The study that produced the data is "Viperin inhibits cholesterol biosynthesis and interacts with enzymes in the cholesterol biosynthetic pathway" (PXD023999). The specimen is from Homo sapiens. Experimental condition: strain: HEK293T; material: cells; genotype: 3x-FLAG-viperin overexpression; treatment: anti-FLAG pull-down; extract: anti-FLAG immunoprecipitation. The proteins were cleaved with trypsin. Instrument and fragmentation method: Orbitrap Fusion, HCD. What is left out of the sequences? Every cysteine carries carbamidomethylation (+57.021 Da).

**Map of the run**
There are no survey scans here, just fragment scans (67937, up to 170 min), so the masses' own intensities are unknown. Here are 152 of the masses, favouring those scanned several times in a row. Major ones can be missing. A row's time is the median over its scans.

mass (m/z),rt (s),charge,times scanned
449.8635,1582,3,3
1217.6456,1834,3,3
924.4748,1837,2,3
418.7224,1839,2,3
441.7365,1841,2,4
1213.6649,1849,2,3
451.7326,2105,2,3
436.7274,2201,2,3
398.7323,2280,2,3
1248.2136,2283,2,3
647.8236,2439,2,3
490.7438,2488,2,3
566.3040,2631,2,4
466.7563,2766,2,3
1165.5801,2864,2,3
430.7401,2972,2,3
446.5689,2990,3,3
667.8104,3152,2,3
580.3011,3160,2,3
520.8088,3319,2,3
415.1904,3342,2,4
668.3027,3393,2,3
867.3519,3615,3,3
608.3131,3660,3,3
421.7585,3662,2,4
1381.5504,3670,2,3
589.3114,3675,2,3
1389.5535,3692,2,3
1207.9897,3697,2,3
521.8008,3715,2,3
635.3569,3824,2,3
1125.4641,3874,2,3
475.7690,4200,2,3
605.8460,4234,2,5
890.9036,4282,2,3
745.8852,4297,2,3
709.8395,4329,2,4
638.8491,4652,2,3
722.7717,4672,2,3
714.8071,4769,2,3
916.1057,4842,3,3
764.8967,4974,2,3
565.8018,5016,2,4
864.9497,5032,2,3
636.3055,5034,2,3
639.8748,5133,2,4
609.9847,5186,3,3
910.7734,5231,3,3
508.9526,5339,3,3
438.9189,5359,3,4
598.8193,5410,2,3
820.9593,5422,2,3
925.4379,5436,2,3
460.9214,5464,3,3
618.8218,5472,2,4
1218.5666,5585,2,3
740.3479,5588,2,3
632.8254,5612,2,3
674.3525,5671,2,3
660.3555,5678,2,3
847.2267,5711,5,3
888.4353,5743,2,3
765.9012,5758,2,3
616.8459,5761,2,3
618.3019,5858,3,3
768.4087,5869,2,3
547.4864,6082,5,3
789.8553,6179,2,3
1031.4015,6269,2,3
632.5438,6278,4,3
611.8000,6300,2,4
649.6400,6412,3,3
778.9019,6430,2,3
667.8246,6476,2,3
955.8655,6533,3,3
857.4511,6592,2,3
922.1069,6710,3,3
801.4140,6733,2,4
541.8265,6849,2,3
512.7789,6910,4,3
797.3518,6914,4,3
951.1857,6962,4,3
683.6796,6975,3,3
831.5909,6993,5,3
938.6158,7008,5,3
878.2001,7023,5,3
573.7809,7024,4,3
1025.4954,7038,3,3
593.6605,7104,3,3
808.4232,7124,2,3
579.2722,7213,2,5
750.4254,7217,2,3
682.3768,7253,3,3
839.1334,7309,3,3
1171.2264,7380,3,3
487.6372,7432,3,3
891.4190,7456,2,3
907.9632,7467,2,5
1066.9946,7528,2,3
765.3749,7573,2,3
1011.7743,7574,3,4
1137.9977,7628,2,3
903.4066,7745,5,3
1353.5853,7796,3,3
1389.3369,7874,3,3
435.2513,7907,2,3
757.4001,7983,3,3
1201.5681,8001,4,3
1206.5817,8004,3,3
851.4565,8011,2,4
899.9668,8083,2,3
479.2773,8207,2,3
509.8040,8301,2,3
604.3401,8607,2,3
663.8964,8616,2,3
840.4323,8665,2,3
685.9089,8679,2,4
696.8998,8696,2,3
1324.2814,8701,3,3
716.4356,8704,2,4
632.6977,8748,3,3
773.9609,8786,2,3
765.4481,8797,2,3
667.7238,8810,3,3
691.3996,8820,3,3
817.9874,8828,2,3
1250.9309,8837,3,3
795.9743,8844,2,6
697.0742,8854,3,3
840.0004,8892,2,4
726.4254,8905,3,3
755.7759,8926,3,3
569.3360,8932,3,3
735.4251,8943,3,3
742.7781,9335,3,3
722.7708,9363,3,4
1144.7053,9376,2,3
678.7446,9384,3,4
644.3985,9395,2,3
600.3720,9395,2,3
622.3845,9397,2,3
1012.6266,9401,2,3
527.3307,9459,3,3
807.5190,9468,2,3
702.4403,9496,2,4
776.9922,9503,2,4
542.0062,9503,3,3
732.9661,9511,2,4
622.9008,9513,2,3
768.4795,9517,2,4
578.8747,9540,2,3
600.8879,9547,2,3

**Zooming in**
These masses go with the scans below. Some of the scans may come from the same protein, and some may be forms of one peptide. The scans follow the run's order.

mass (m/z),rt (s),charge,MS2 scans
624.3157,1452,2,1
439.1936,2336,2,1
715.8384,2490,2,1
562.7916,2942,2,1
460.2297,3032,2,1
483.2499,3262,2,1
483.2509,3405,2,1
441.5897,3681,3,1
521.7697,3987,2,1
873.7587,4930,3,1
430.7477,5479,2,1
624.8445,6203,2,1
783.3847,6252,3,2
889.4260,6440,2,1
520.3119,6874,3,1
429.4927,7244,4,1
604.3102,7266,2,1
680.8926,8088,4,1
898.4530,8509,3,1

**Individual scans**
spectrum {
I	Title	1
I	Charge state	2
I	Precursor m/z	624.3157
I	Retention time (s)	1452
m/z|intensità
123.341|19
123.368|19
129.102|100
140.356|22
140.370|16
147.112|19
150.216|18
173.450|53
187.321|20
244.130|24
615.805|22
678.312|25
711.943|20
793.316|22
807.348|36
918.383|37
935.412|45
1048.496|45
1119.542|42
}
Plausible peptides:
- KAIQESNDTNK [99%]
Fragment annotation: {"147.112": "y1+", "678.312": "y6+", "807.348": "y7+", "935.412": "y8+", "1048.496": "y9+", "1119.542": "y10+", "129.102": "y1-H2O+", "244.130": "y2-NH3+", "918.383": "y8-NH3+", "615.805": "p-NH3++"}

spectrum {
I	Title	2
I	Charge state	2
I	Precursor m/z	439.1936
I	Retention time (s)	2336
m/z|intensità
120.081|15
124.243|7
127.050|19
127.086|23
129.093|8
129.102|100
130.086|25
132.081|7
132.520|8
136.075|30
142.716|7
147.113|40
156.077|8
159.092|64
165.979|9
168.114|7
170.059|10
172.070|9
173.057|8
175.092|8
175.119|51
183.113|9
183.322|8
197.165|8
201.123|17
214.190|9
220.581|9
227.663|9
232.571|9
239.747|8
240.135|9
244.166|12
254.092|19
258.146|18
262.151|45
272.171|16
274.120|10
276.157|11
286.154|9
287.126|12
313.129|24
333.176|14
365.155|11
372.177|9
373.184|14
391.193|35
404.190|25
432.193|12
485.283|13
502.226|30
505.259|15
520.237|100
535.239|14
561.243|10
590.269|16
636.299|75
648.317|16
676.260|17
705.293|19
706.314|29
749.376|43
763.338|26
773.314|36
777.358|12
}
Plausible peptides:
- NGWEESR [99%]
Fragment annotation: {"175.119": "y1+", "262.151": "y2+", "391.193": "y3+", "520.237": "y4+", "706.314": "y5+", "763.338": "y6+", "172.070": "b2+", "373.184": "y3-H2O+", "502.226": "y4-H2O+", "159.092": "imm(W)"}

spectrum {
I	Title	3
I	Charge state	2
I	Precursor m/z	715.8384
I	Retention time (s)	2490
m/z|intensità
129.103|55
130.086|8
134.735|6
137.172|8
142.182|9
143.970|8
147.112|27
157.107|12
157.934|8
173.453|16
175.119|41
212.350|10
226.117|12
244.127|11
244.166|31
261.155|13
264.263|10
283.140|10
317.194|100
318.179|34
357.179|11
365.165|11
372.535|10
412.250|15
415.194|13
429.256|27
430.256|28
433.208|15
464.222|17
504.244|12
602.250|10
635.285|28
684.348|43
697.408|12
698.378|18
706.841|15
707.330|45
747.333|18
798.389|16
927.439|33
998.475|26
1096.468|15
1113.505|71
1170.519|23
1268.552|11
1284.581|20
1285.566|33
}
Plausible peptides:
- RPAMLDNEADGNK [99%]
Fragment annotation: {"147.112": "y1+", "261.155": "y2+", "318.179": "y3+", "433.208": "y4+", "504.244": "y5+", "747.333": "y7+", "684.348": "b6+", "798.389": "b7+", "927.439": "b8+", "464.222": "b8++", "998.475": "b9+", "1113.505": "b10+", "1170.519": "b11+", "1284.581": "b12+", "129.103": "y1-H2O+", "130.086": "y1-NH3+", "244.127": "y2-NH3+", "415.194": "y4-H2O+", "365.165": "y7-H2O++", "1096.468": "b10-NH3+", "706.841": "p-H2O++", "707.330": "p-NH3++"}

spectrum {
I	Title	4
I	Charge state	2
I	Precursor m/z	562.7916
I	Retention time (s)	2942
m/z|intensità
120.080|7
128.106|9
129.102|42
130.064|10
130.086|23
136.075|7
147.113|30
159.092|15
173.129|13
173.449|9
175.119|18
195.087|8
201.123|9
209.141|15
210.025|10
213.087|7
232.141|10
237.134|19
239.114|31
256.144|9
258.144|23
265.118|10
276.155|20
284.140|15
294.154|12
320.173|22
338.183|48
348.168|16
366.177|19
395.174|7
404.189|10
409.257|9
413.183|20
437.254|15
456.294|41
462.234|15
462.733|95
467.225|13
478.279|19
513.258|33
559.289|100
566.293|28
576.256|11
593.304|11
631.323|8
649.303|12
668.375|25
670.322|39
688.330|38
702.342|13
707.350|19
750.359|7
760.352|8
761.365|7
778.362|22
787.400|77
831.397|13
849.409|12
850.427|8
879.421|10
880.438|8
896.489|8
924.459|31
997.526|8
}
Plausible peptides:
- VTHVEPWEK [99%]
Fragment annotation: {"147.113": "y1+", "276.155": "y2+", "462.234": "y3+", "559.289": "y4+", "688.330": "y5+", "787.400": "y6+", "924.459": "y7+", "462.733": "y7++", "513.258": "y8++", "201.123": "b2+", "338.183": "b3+", "437.254": "b4+", "566.293": "b5+", "129.102": "y1-H2O+", "130.086": "y1-NH3+", "258.144": "y2-H2O+", "670.322": "y5-H2O+", "320.173": "b3-H2O+", "173.129": "a2+", "409.257": "a4+", "209.141": "internal HV-CO", "237.134": "internal HV", "239.114": "internal TH", "256.144": "internal PW-CO", "284.140": "internal PW", "348.168": "internal HVE-H2O", "366.177": "internal HVE", "395.174": "internal EPW-H2O", "413.183": "internal EPW", "467.225": "internal THVE", "159.092": "imm(W)"}

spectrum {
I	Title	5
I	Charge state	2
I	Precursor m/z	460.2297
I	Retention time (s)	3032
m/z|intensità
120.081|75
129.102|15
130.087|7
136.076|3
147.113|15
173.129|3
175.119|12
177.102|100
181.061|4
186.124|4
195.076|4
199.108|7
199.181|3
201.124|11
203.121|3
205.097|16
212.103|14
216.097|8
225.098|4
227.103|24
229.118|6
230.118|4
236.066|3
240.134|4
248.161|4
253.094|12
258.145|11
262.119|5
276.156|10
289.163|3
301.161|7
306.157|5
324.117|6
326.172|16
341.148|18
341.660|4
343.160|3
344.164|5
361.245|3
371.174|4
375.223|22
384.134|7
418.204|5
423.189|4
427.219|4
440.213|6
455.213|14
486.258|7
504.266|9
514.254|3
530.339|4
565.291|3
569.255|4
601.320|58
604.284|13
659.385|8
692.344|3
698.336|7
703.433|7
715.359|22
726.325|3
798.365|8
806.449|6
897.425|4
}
Plausible peptides:
- GFNPEVEK [99%]
Fragment annotation: {"147.113": "y1+", "276.156": "y2+", "375.223": "y3+", "504.266": "y4+", "601.320": "y5+", "301.161": "y5++", "715.359": "y6+", "205.097": "b2+", "129.102": "y1-H2O+", "130.087": "y1-NH3+", "258.145": "y2-H2O+", "486.258": "y4-H2O+", "698.336": "y6-NH3+", "177.102": "a2+", "199.108": "internal PE-CO", "201.124": "internal EV-CO", "212.103": "internal NP", "227.103": "internal PE", "229.118": "internal EV", "262.119": "internal FN", "326.172": "internal PEV", "341.148": "internal NPE", "440.213": "internal NPEV", "455.213": "internal PEVE", "120.081": "imm(F)"}

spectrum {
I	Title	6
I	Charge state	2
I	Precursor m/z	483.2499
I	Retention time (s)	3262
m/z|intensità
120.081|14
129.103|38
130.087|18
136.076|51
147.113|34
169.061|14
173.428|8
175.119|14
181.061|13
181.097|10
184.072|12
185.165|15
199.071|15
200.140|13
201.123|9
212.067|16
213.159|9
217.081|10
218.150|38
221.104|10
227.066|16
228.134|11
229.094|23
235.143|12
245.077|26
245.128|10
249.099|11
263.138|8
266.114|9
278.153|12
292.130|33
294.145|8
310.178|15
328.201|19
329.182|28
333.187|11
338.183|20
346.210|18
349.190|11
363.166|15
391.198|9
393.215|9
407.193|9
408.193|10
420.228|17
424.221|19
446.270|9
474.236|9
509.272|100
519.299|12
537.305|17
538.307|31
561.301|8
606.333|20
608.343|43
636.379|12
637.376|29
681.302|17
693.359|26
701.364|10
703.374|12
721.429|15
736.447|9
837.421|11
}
Plausible peptides:
- EDLVYQAK [99%]
Fragment annotation: {"147.113": "y1+", "218.150": "y2+", "346.210": "y3+", "509.272": "y4+", "608.343": "y5+", "721.429": "y6+", "245.077": "b2+", "129.103": "y1-H2O+", "130.087": "y1-NH3+", "200.140": "y2-H2O+", "201.123": "y2-NH3+", "328.201": "y3-H2O+", "329.182": "y3-NH3+", "227.066": "b2-H2O+", "217.081": "a2+", "363.166": "internal YQA", "391.198": "internal VYQ", "136.076": "imm(Y)"}

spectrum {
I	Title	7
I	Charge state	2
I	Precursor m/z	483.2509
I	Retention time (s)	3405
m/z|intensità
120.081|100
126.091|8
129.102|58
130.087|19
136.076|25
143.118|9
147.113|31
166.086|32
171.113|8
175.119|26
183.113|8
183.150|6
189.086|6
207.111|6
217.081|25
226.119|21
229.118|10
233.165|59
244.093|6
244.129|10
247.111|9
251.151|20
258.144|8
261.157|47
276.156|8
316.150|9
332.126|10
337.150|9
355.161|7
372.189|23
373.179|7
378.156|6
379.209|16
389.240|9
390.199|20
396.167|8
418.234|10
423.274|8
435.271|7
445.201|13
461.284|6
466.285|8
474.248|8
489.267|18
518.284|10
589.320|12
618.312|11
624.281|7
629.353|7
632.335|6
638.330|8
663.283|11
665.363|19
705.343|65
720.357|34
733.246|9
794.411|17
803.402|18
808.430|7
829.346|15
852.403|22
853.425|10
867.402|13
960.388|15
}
Plausible peptides:
- LFSEVENK [99%]
Fragment annotation: {"147.113": "y1+", "390.199": "y3+", "489.267": "y4+", "618.312": "y5+", "852.403": "y7+", "261.157": "b2+", "705.343": "b6+", "129.102": "y1-H2O+", "130.087": "y1-NH3+", "244.129": "y2-NH3+", "372.189": "y3-H2O+", "373.179": "y3-NH3+", "233.165": "a2+", "474.248": "p-H2O++", "189.086": "internal SE-CO", "217.081": "internal SE", "229.118": "internal EV", "244.093": "internal EN", "316.150": "internal SEV", "120.081": "imm(F)"}

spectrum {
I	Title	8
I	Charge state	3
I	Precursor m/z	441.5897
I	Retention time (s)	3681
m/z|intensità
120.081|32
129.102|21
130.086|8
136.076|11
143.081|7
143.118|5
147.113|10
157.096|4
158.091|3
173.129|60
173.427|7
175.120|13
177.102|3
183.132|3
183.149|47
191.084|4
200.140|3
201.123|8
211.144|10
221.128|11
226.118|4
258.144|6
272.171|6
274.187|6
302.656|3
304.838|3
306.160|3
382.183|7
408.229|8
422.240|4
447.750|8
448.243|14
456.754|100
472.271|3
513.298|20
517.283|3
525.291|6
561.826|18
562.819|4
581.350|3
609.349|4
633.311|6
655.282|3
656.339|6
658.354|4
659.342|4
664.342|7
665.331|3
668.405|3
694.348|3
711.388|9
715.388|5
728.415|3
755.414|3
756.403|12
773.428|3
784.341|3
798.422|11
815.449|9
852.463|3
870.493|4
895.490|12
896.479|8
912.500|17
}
Plausible peptides:
- SLPLPSSVNRPR [99%]
Fragment annotation: {"175.120": "y1+", "272.171": "y2+", "728.415": "y6+", "815.449": "y7+", "408.229": "y7++", "912.500": "y8+", "456.754": "y8++", "513.298": "y9++", "561.826": "y10++", "201.123": "b2+", "895.490": "b9+", "158.091": "y1-NH3+", "525.291": "y4-NH3+", "711.388": "y6-NH3+", "798.422": "y7-NH3+", "447.750": "y8-H2O++", "448.243": "y8-NH3++", "173.129": "a2+", "183.149": "internal LP-CO", "211.144": "internal LP"}

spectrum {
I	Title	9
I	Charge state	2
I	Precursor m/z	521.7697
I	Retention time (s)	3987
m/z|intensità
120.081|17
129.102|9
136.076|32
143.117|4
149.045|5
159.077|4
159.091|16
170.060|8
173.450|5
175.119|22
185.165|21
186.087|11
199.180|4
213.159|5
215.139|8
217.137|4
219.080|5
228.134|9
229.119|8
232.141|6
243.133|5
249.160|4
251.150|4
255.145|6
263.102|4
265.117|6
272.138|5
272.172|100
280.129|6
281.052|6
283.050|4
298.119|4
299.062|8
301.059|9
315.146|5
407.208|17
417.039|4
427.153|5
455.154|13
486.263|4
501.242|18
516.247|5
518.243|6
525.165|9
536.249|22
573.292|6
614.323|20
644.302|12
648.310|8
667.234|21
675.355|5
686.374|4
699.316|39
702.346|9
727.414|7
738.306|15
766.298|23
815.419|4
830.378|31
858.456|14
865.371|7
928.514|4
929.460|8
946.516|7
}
Plausible peptides:
- IVWQEDPR [99%]
Fragment annotation: {"175.119": "y1+", "272.172": "y2+", "516.247": "y4+", "644.302": "y5+", "830.378": "y6+", "929.460": "y7+", "213.159": "b2+", "255.145": "y2-NH3+", "185.165": "a2+", "159.091": "imm(W)"}
Probably co-isolated: SDDHPDVVYETMR/3 at m/z 521.90, with y3+ 407.208, b4+ 455.154, y4+ 536.249, b6+ 667.234, y5+ 699.316, b7+ 766.298, b8+ 865.371

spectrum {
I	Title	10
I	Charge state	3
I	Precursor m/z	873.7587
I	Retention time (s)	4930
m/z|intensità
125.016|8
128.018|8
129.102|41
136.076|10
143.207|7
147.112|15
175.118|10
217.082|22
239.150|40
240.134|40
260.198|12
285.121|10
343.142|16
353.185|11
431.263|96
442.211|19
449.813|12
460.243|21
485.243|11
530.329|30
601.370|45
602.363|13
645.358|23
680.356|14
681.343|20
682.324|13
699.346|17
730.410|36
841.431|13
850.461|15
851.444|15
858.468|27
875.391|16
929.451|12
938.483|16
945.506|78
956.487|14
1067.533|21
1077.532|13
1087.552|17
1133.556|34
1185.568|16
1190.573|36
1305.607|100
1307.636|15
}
Plausible peptides: no peptide assigned

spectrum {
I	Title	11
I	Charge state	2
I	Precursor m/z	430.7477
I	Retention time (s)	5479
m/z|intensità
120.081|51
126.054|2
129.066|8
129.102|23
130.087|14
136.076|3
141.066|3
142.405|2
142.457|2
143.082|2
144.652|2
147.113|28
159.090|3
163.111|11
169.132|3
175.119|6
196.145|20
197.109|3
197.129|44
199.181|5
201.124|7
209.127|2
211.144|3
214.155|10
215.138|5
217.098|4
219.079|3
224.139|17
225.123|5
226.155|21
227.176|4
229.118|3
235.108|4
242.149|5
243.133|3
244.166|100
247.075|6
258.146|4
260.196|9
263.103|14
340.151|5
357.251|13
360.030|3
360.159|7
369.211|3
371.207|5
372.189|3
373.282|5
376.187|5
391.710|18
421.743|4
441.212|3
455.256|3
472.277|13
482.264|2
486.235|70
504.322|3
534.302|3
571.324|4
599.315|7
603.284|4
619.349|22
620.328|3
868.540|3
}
Plausible peptides:
- QLFDIPK [99%]
Fragment annotation: {"147.113": "y1+", "244.166": "y2+", "357.251": "y3+", "472.277": "y4+", "619.349": "y5+", "242.149": "b2+", "129.102": "y1-H2O+", "130.087": "y1-NH3+", "226.155": "y2-H2O+", "455.256": "y4-NH3+", "224.139": "b2-H2O+", "225.123": "b2-NH3+", "371.207": "b3-H2O+", "372.189": "b3-NH3+", "486.235": "b4-H2O+", "599.315": "b5-H2O+", "214.155": "a2+", "421.743": "p-H2O++", "201.124": "internal DI-CO", "211.144": "internal IP", "229.118": "internal DI", "235.108": "internal FD-CO", "263.103": "internal FD", "376.187": "internal LFD", "120.081": "imm(F)"}

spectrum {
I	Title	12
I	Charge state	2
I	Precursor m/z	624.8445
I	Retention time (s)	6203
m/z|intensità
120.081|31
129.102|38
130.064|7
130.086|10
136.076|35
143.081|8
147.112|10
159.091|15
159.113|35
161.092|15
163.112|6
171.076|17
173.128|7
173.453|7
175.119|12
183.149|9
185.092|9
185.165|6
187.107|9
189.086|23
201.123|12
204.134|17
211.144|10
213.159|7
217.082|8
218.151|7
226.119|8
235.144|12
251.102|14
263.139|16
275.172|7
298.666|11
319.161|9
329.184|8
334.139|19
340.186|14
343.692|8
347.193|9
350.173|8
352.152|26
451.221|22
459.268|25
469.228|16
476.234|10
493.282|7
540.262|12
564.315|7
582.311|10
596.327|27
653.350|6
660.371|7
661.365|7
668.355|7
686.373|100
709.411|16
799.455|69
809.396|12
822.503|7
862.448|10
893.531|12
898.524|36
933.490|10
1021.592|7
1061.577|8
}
Plausible peptides:
- ISKFSPIEEAK [99%]
Fragment annotation: {"147.112": "y1+", "218.151": "y2+", "347.193": "y3+", "476.234": "y4+", "686.373": "y6+", "343.692": "y6++", "201.123": "b2+", "660.371": "b6+", "129.102": "y1-H2O+", "130.086": "y1-NH3+", "329.184": "y3-H2O+", "668.355": "y6-H2O+", "173.128": "a2+", "340.186": "internal PIE", "469.228": "internal PIEE", "120.081": "imm(F)"}

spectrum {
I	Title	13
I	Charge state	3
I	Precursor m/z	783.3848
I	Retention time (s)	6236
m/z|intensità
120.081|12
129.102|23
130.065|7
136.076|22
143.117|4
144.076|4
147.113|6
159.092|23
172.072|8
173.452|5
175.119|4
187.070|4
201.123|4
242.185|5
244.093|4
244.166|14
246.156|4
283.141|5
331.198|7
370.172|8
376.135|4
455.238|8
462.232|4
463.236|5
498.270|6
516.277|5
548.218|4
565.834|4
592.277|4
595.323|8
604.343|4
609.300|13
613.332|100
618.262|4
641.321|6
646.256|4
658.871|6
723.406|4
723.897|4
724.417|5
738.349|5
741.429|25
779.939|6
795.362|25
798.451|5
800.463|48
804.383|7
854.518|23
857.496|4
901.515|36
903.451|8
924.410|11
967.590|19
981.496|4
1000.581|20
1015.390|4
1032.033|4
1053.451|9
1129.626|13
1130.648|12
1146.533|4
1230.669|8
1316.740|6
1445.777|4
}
Plausible peptides: no reliable match
Part of the spectrum fits: MGFTEVTPVTGASLR/2 at m/z 783.40, with y1+ 175.119, y6+ 604.343, y8+ 800.463, y9+ 901.515, y10+ 1000.581, y11+ 1129.626, y12+ 1230.669

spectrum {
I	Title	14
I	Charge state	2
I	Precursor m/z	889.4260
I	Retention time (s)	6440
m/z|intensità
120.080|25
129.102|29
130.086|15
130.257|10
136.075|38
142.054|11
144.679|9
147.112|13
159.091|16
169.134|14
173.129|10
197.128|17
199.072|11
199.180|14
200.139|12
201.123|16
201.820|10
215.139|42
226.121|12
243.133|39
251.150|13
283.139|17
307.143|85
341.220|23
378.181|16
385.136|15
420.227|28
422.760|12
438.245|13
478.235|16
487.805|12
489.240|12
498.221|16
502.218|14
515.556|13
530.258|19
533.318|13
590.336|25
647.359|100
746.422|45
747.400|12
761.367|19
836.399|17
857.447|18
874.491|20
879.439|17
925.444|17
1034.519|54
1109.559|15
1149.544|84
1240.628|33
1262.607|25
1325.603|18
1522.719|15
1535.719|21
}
Plausible peptides:
- LEGTDLDCQVGGLICK [99%]
Fragment annotation: {"147.112": "y1+", "307.143": "y2+", "420.227": "y3+", "533.318": "y4+", "590.336": "y5+", "647.359": "y6+", "746.422": "y7+", "874.491": "y8+", "1034.519": "y9+", "1149.544": "y10+", "1262.607": "y11+", "1535.719": "y14+", "243.133": "b2+", "129.102": "y1-H2O+", "130.086": "y1-NH3+", "857.447": "y8-NH3+", "498.221": "b5-H2O+", "215.139": "a2+", "341.220": "internal GGLI"}

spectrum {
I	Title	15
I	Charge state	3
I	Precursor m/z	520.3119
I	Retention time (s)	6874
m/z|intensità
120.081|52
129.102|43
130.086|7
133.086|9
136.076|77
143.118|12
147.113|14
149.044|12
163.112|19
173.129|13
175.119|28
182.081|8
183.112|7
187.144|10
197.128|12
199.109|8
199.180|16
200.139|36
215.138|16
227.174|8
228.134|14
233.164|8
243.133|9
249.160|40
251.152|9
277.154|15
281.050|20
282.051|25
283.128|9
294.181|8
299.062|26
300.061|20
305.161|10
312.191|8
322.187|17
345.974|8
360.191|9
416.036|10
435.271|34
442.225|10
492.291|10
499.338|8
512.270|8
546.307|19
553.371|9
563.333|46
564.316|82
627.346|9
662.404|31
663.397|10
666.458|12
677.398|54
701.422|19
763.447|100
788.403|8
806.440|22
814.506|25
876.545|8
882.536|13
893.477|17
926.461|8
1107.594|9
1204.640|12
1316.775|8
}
Plausible peptides:
- LLKPTLSEIELFR [99%]
Fragment annotation: {"175.119": "y1+", "322.187": "y2+", "435.271": "y3+", "564.316": "y4+", "677.398": "y5+", "806.440": "y6+", "893.477": "y7+", "1107.594": "y9+", "1204.640": "y10+", "227.174": "b2+", "553.371": "b5+", "666.458": "b6+", "882.536": "b8+", "305.161": "y2-NH3+", "546.307": "y4-H2O+", "199.180": "a2+", "294.181": "internal PTL-H2O", "312.191": "internal PTL", "120.081": "imm(F)"}

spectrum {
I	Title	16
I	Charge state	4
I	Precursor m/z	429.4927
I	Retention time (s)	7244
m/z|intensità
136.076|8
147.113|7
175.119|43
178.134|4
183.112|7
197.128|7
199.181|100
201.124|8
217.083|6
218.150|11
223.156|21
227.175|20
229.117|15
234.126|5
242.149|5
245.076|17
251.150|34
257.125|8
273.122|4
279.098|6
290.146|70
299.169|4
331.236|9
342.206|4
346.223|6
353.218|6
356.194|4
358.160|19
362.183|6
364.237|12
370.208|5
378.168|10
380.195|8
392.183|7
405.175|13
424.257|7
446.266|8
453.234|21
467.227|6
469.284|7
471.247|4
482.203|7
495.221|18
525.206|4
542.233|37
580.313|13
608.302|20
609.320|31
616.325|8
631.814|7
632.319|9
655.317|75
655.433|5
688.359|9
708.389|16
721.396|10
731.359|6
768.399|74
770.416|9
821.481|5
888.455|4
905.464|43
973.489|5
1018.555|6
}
Plausible peptides:
- LIILDEIHLLHDDR [99%]
Fragment annotation: {"175.119": "y1+", "290.146": "y2+", "405.175": "y3+", "542.233": "y4+", "655.317": "y5+", "768.399": "y6+", "905.464": "y7+", "453.234": "y7++", "1018.555": "y8+", "631.814": "y10++", "688.359": "y11++", "227.175": "b2+", "273.122": "y2-NH3+", "525.206": "y4-NH3+", "199.181": "a2+", "201.124": "internal LD-CO", "217.083": "internal DE-CO", "223.156": "internal IH-CO", "229.117": "internal LD", "245.076": "internal DE", "251.150": "internal IH", "342.206": "internal ILD", "358.160": "internal LDE", "362.183": "internal EIH-H2O", "364.237": "internal IHL", "380.195": "internal EIH", "471.247": "internal ILDE", "495.221": "internal DEIH", "632.319": "y10++ M+1"}

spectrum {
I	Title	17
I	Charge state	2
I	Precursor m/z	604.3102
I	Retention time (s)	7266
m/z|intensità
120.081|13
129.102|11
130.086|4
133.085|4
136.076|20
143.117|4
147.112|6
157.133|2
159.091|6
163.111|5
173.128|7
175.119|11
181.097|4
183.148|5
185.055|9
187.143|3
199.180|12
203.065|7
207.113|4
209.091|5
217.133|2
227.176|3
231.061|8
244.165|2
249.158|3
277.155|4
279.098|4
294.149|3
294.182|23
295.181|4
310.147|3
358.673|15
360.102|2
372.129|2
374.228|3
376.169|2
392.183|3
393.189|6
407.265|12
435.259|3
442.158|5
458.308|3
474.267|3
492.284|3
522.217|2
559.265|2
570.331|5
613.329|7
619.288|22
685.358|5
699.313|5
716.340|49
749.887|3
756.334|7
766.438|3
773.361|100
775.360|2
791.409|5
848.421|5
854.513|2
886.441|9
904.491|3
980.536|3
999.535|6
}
Plausible peptides:
- (pyro)-QPLLGPPESMR [99%]
Fragment annotation: {"175.119": "y1+", "393.189": "y3+", "619.288": "y5+", "310.147": "y5++", "716.340": "y6+", "358.673": "y6++", "773.361": "y7+", "886.441": "y8+", "999.535": "y9+", "209.091": "b2+", "435.259": "b4+", "492.284": "b5+", "376.169": "y3-NH3+", "699.313": "y6-NH3+", "756.334": "y7-NH3+", "474.267": "b5-H2O+", "181.097": "a2+", "294.182": "a3+", "199.180": "internal LL-CO", "227.176": "internal LL"}
Probably co-isolated: DDEYDYLFK/2 at m/z 604.26, with y1+ 147.112, b2+ 231.061, b3+ 360.102, y3+ 407.265, y4+ 570.331, y5+ 685.358, y6+ 848.421

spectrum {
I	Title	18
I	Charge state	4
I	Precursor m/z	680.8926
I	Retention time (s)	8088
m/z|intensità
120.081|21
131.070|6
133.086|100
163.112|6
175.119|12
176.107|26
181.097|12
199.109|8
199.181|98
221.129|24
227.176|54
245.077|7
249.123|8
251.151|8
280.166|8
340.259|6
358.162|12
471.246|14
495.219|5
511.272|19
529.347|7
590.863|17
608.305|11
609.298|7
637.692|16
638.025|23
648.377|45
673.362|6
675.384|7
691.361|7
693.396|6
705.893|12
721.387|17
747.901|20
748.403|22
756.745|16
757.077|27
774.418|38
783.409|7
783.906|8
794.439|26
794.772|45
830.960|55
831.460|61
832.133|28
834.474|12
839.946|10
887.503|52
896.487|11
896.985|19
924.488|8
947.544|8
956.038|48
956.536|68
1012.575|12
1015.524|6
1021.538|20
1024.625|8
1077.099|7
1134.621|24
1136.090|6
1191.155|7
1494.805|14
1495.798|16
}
Compared with scan 16, this peptide measures about 1005.60 Da heavier. Shared peaks include scan 16's b2+ and y1+. Shifted by that mass, divided by the ion's charge: that scan's y7++ to 956.038 (y17++ here), y10++ to 1134.621 (y20++ here), y11++ to 1191.155 (y21++ here).
Plausible peptides:
- LIILDEIHLLHDDRGPVLEALVAR [99%]
Fragment annotation: {"175.119": "y1+", "529.347": "y5+", "1024.625": "y10+", "590.863": "y11++", "648.377": "y12++", "705.893": "y13++", "774.418": "y14++", "830.960": "y15++", "887.503": "y16++", "956.038": "y17++", "637.692": "y17+++", "1012.575": "y18++", "675.384": "y18+++", "1077.099": "y19++", "1134.621": "y20++", "756.745": "y20+++", "1191.155": "y21++", "794.439": "y21+++", "832.133": "y22+++", "227.176": "b2+", "340.259": "b3+", "199.181": "a2+", "245.077": "internal DE", "251.151": "internal IH", "358.162": "internal LDE", "471.246": "internal ILDE", "495.219": "internal DEIH", "638.025": "y17+++ M+1", "757.077": "y20+++ M+1", "794.772": "y21+++ M+1", "831.460": "y15++ M+1", "956.536": "y17++ M+1"}

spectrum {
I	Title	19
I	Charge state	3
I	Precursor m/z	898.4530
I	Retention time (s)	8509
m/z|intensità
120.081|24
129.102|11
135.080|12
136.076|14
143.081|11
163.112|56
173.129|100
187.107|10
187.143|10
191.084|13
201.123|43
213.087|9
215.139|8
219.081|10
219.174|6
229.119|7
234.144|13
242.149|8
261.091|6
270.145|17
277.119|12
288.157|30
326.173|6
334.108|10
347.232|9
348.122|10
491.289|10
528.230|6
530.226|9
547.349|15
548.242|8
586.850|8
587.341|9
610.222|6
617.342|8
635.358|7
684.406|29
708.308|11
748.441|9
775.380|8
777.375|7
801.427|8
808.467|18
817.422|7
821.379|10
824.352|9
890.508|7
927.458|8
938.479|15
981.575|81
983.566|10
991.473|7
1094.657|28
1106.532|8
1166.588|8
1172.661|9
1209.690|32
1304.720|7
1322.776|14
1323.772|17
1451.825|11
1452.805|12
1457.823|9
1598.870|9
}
Plausible peptides:
- SISMETLSDMFELDLPTVHSIISK [99%]
Fragment annotation: {"234.144": "y2+", "347.232": "y3+", "547.349": "y5+", "684.406": "y6+", "981.575": "y9+", "491.289": "y9++", "1094.657": "y10+", "1209.690": "y11+", "1322.776": "y12+", "1451.825": "y13+", "1598.870": "y14+", "201.123": "b2+", "288.157": "b3+", "548.242": "b5+", "129.102": "y1-H2O+", "270.145": "b3-H2O+", "530.226": "b5-H2O+", "173.129": "a2+", "187.143": "internal TL-CO", "191.084": "internal SM-CO", "215.139": "internal TL", "219.081": "internal SM", "229.119": "internal LD", "261.091": "internal ME", "277.119": "internal FE", "326.173": "internal DLP", "334.108": "internal SDM", "348.122": "internal SME", "635.358": "internal PTVHSI", "120.081": "imm(F)", "1323.772": "y12+ M+1"}

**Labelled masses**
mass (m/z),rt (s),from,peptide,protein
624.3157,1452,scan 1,KAIQESNDTNK,C18orf32
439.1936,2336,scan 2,NGWEESR,RRP1B
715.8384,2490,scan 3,RPAMLDNEADGNK,USP7
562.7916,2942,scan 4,VTHVEPWEK,PRPF38B
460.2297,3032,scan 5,GFNPEVEK,MPHOSPH6
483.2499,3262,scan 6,EDLVYQAK,YWHAE
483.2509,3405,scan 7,LFSEVENK,IDE
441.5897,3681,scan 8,SLPLPSSVNRPR,CENPM
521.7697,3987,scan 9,IVWQEDPR,NOL8
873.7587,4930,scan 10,unlabelled,-
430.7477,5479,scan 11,QLFDIPK,SF3A3
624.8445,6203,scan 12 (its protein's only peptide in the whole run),ISKFSPIEEAK,BSN (rests on one peptide)
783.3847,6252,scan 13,unlabelled,-
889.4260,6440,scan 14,LEGTDLDCQVGGLICK,DHX38
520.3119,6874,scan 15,LLKPTLSEIELFR,SNRNP200
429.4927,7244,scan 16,LIILDEIHLLHDDR,SNRNP200
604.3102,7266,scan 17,(pyro)-QPLLGPPESMR,EIF3C (or a close relative)
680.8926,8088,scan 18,LIILDEIHLLHDDRGPVLEALVAR,SNRNP200
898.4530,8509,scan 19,SISMETLSDMFELDLPTVHSIISK,EIF3C (or a close relative)

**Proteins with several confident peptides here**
- Scans 15, 16 and 18: 3 peptides of U5 small nuclear ribonucleoprotein 200 kDa helicase (SNRNP200, O75643). These scans cover residues 611-634 and 1004-1016 of its 2136 residues.
- Scans 17 and 19: 2 peptides of Eukaryotic translation initiation factor 3 subunit C (EIF3C, Q99613). These scans cover residues 724-734 and 801-824 of its 913 residues. Each could also come from a close relative.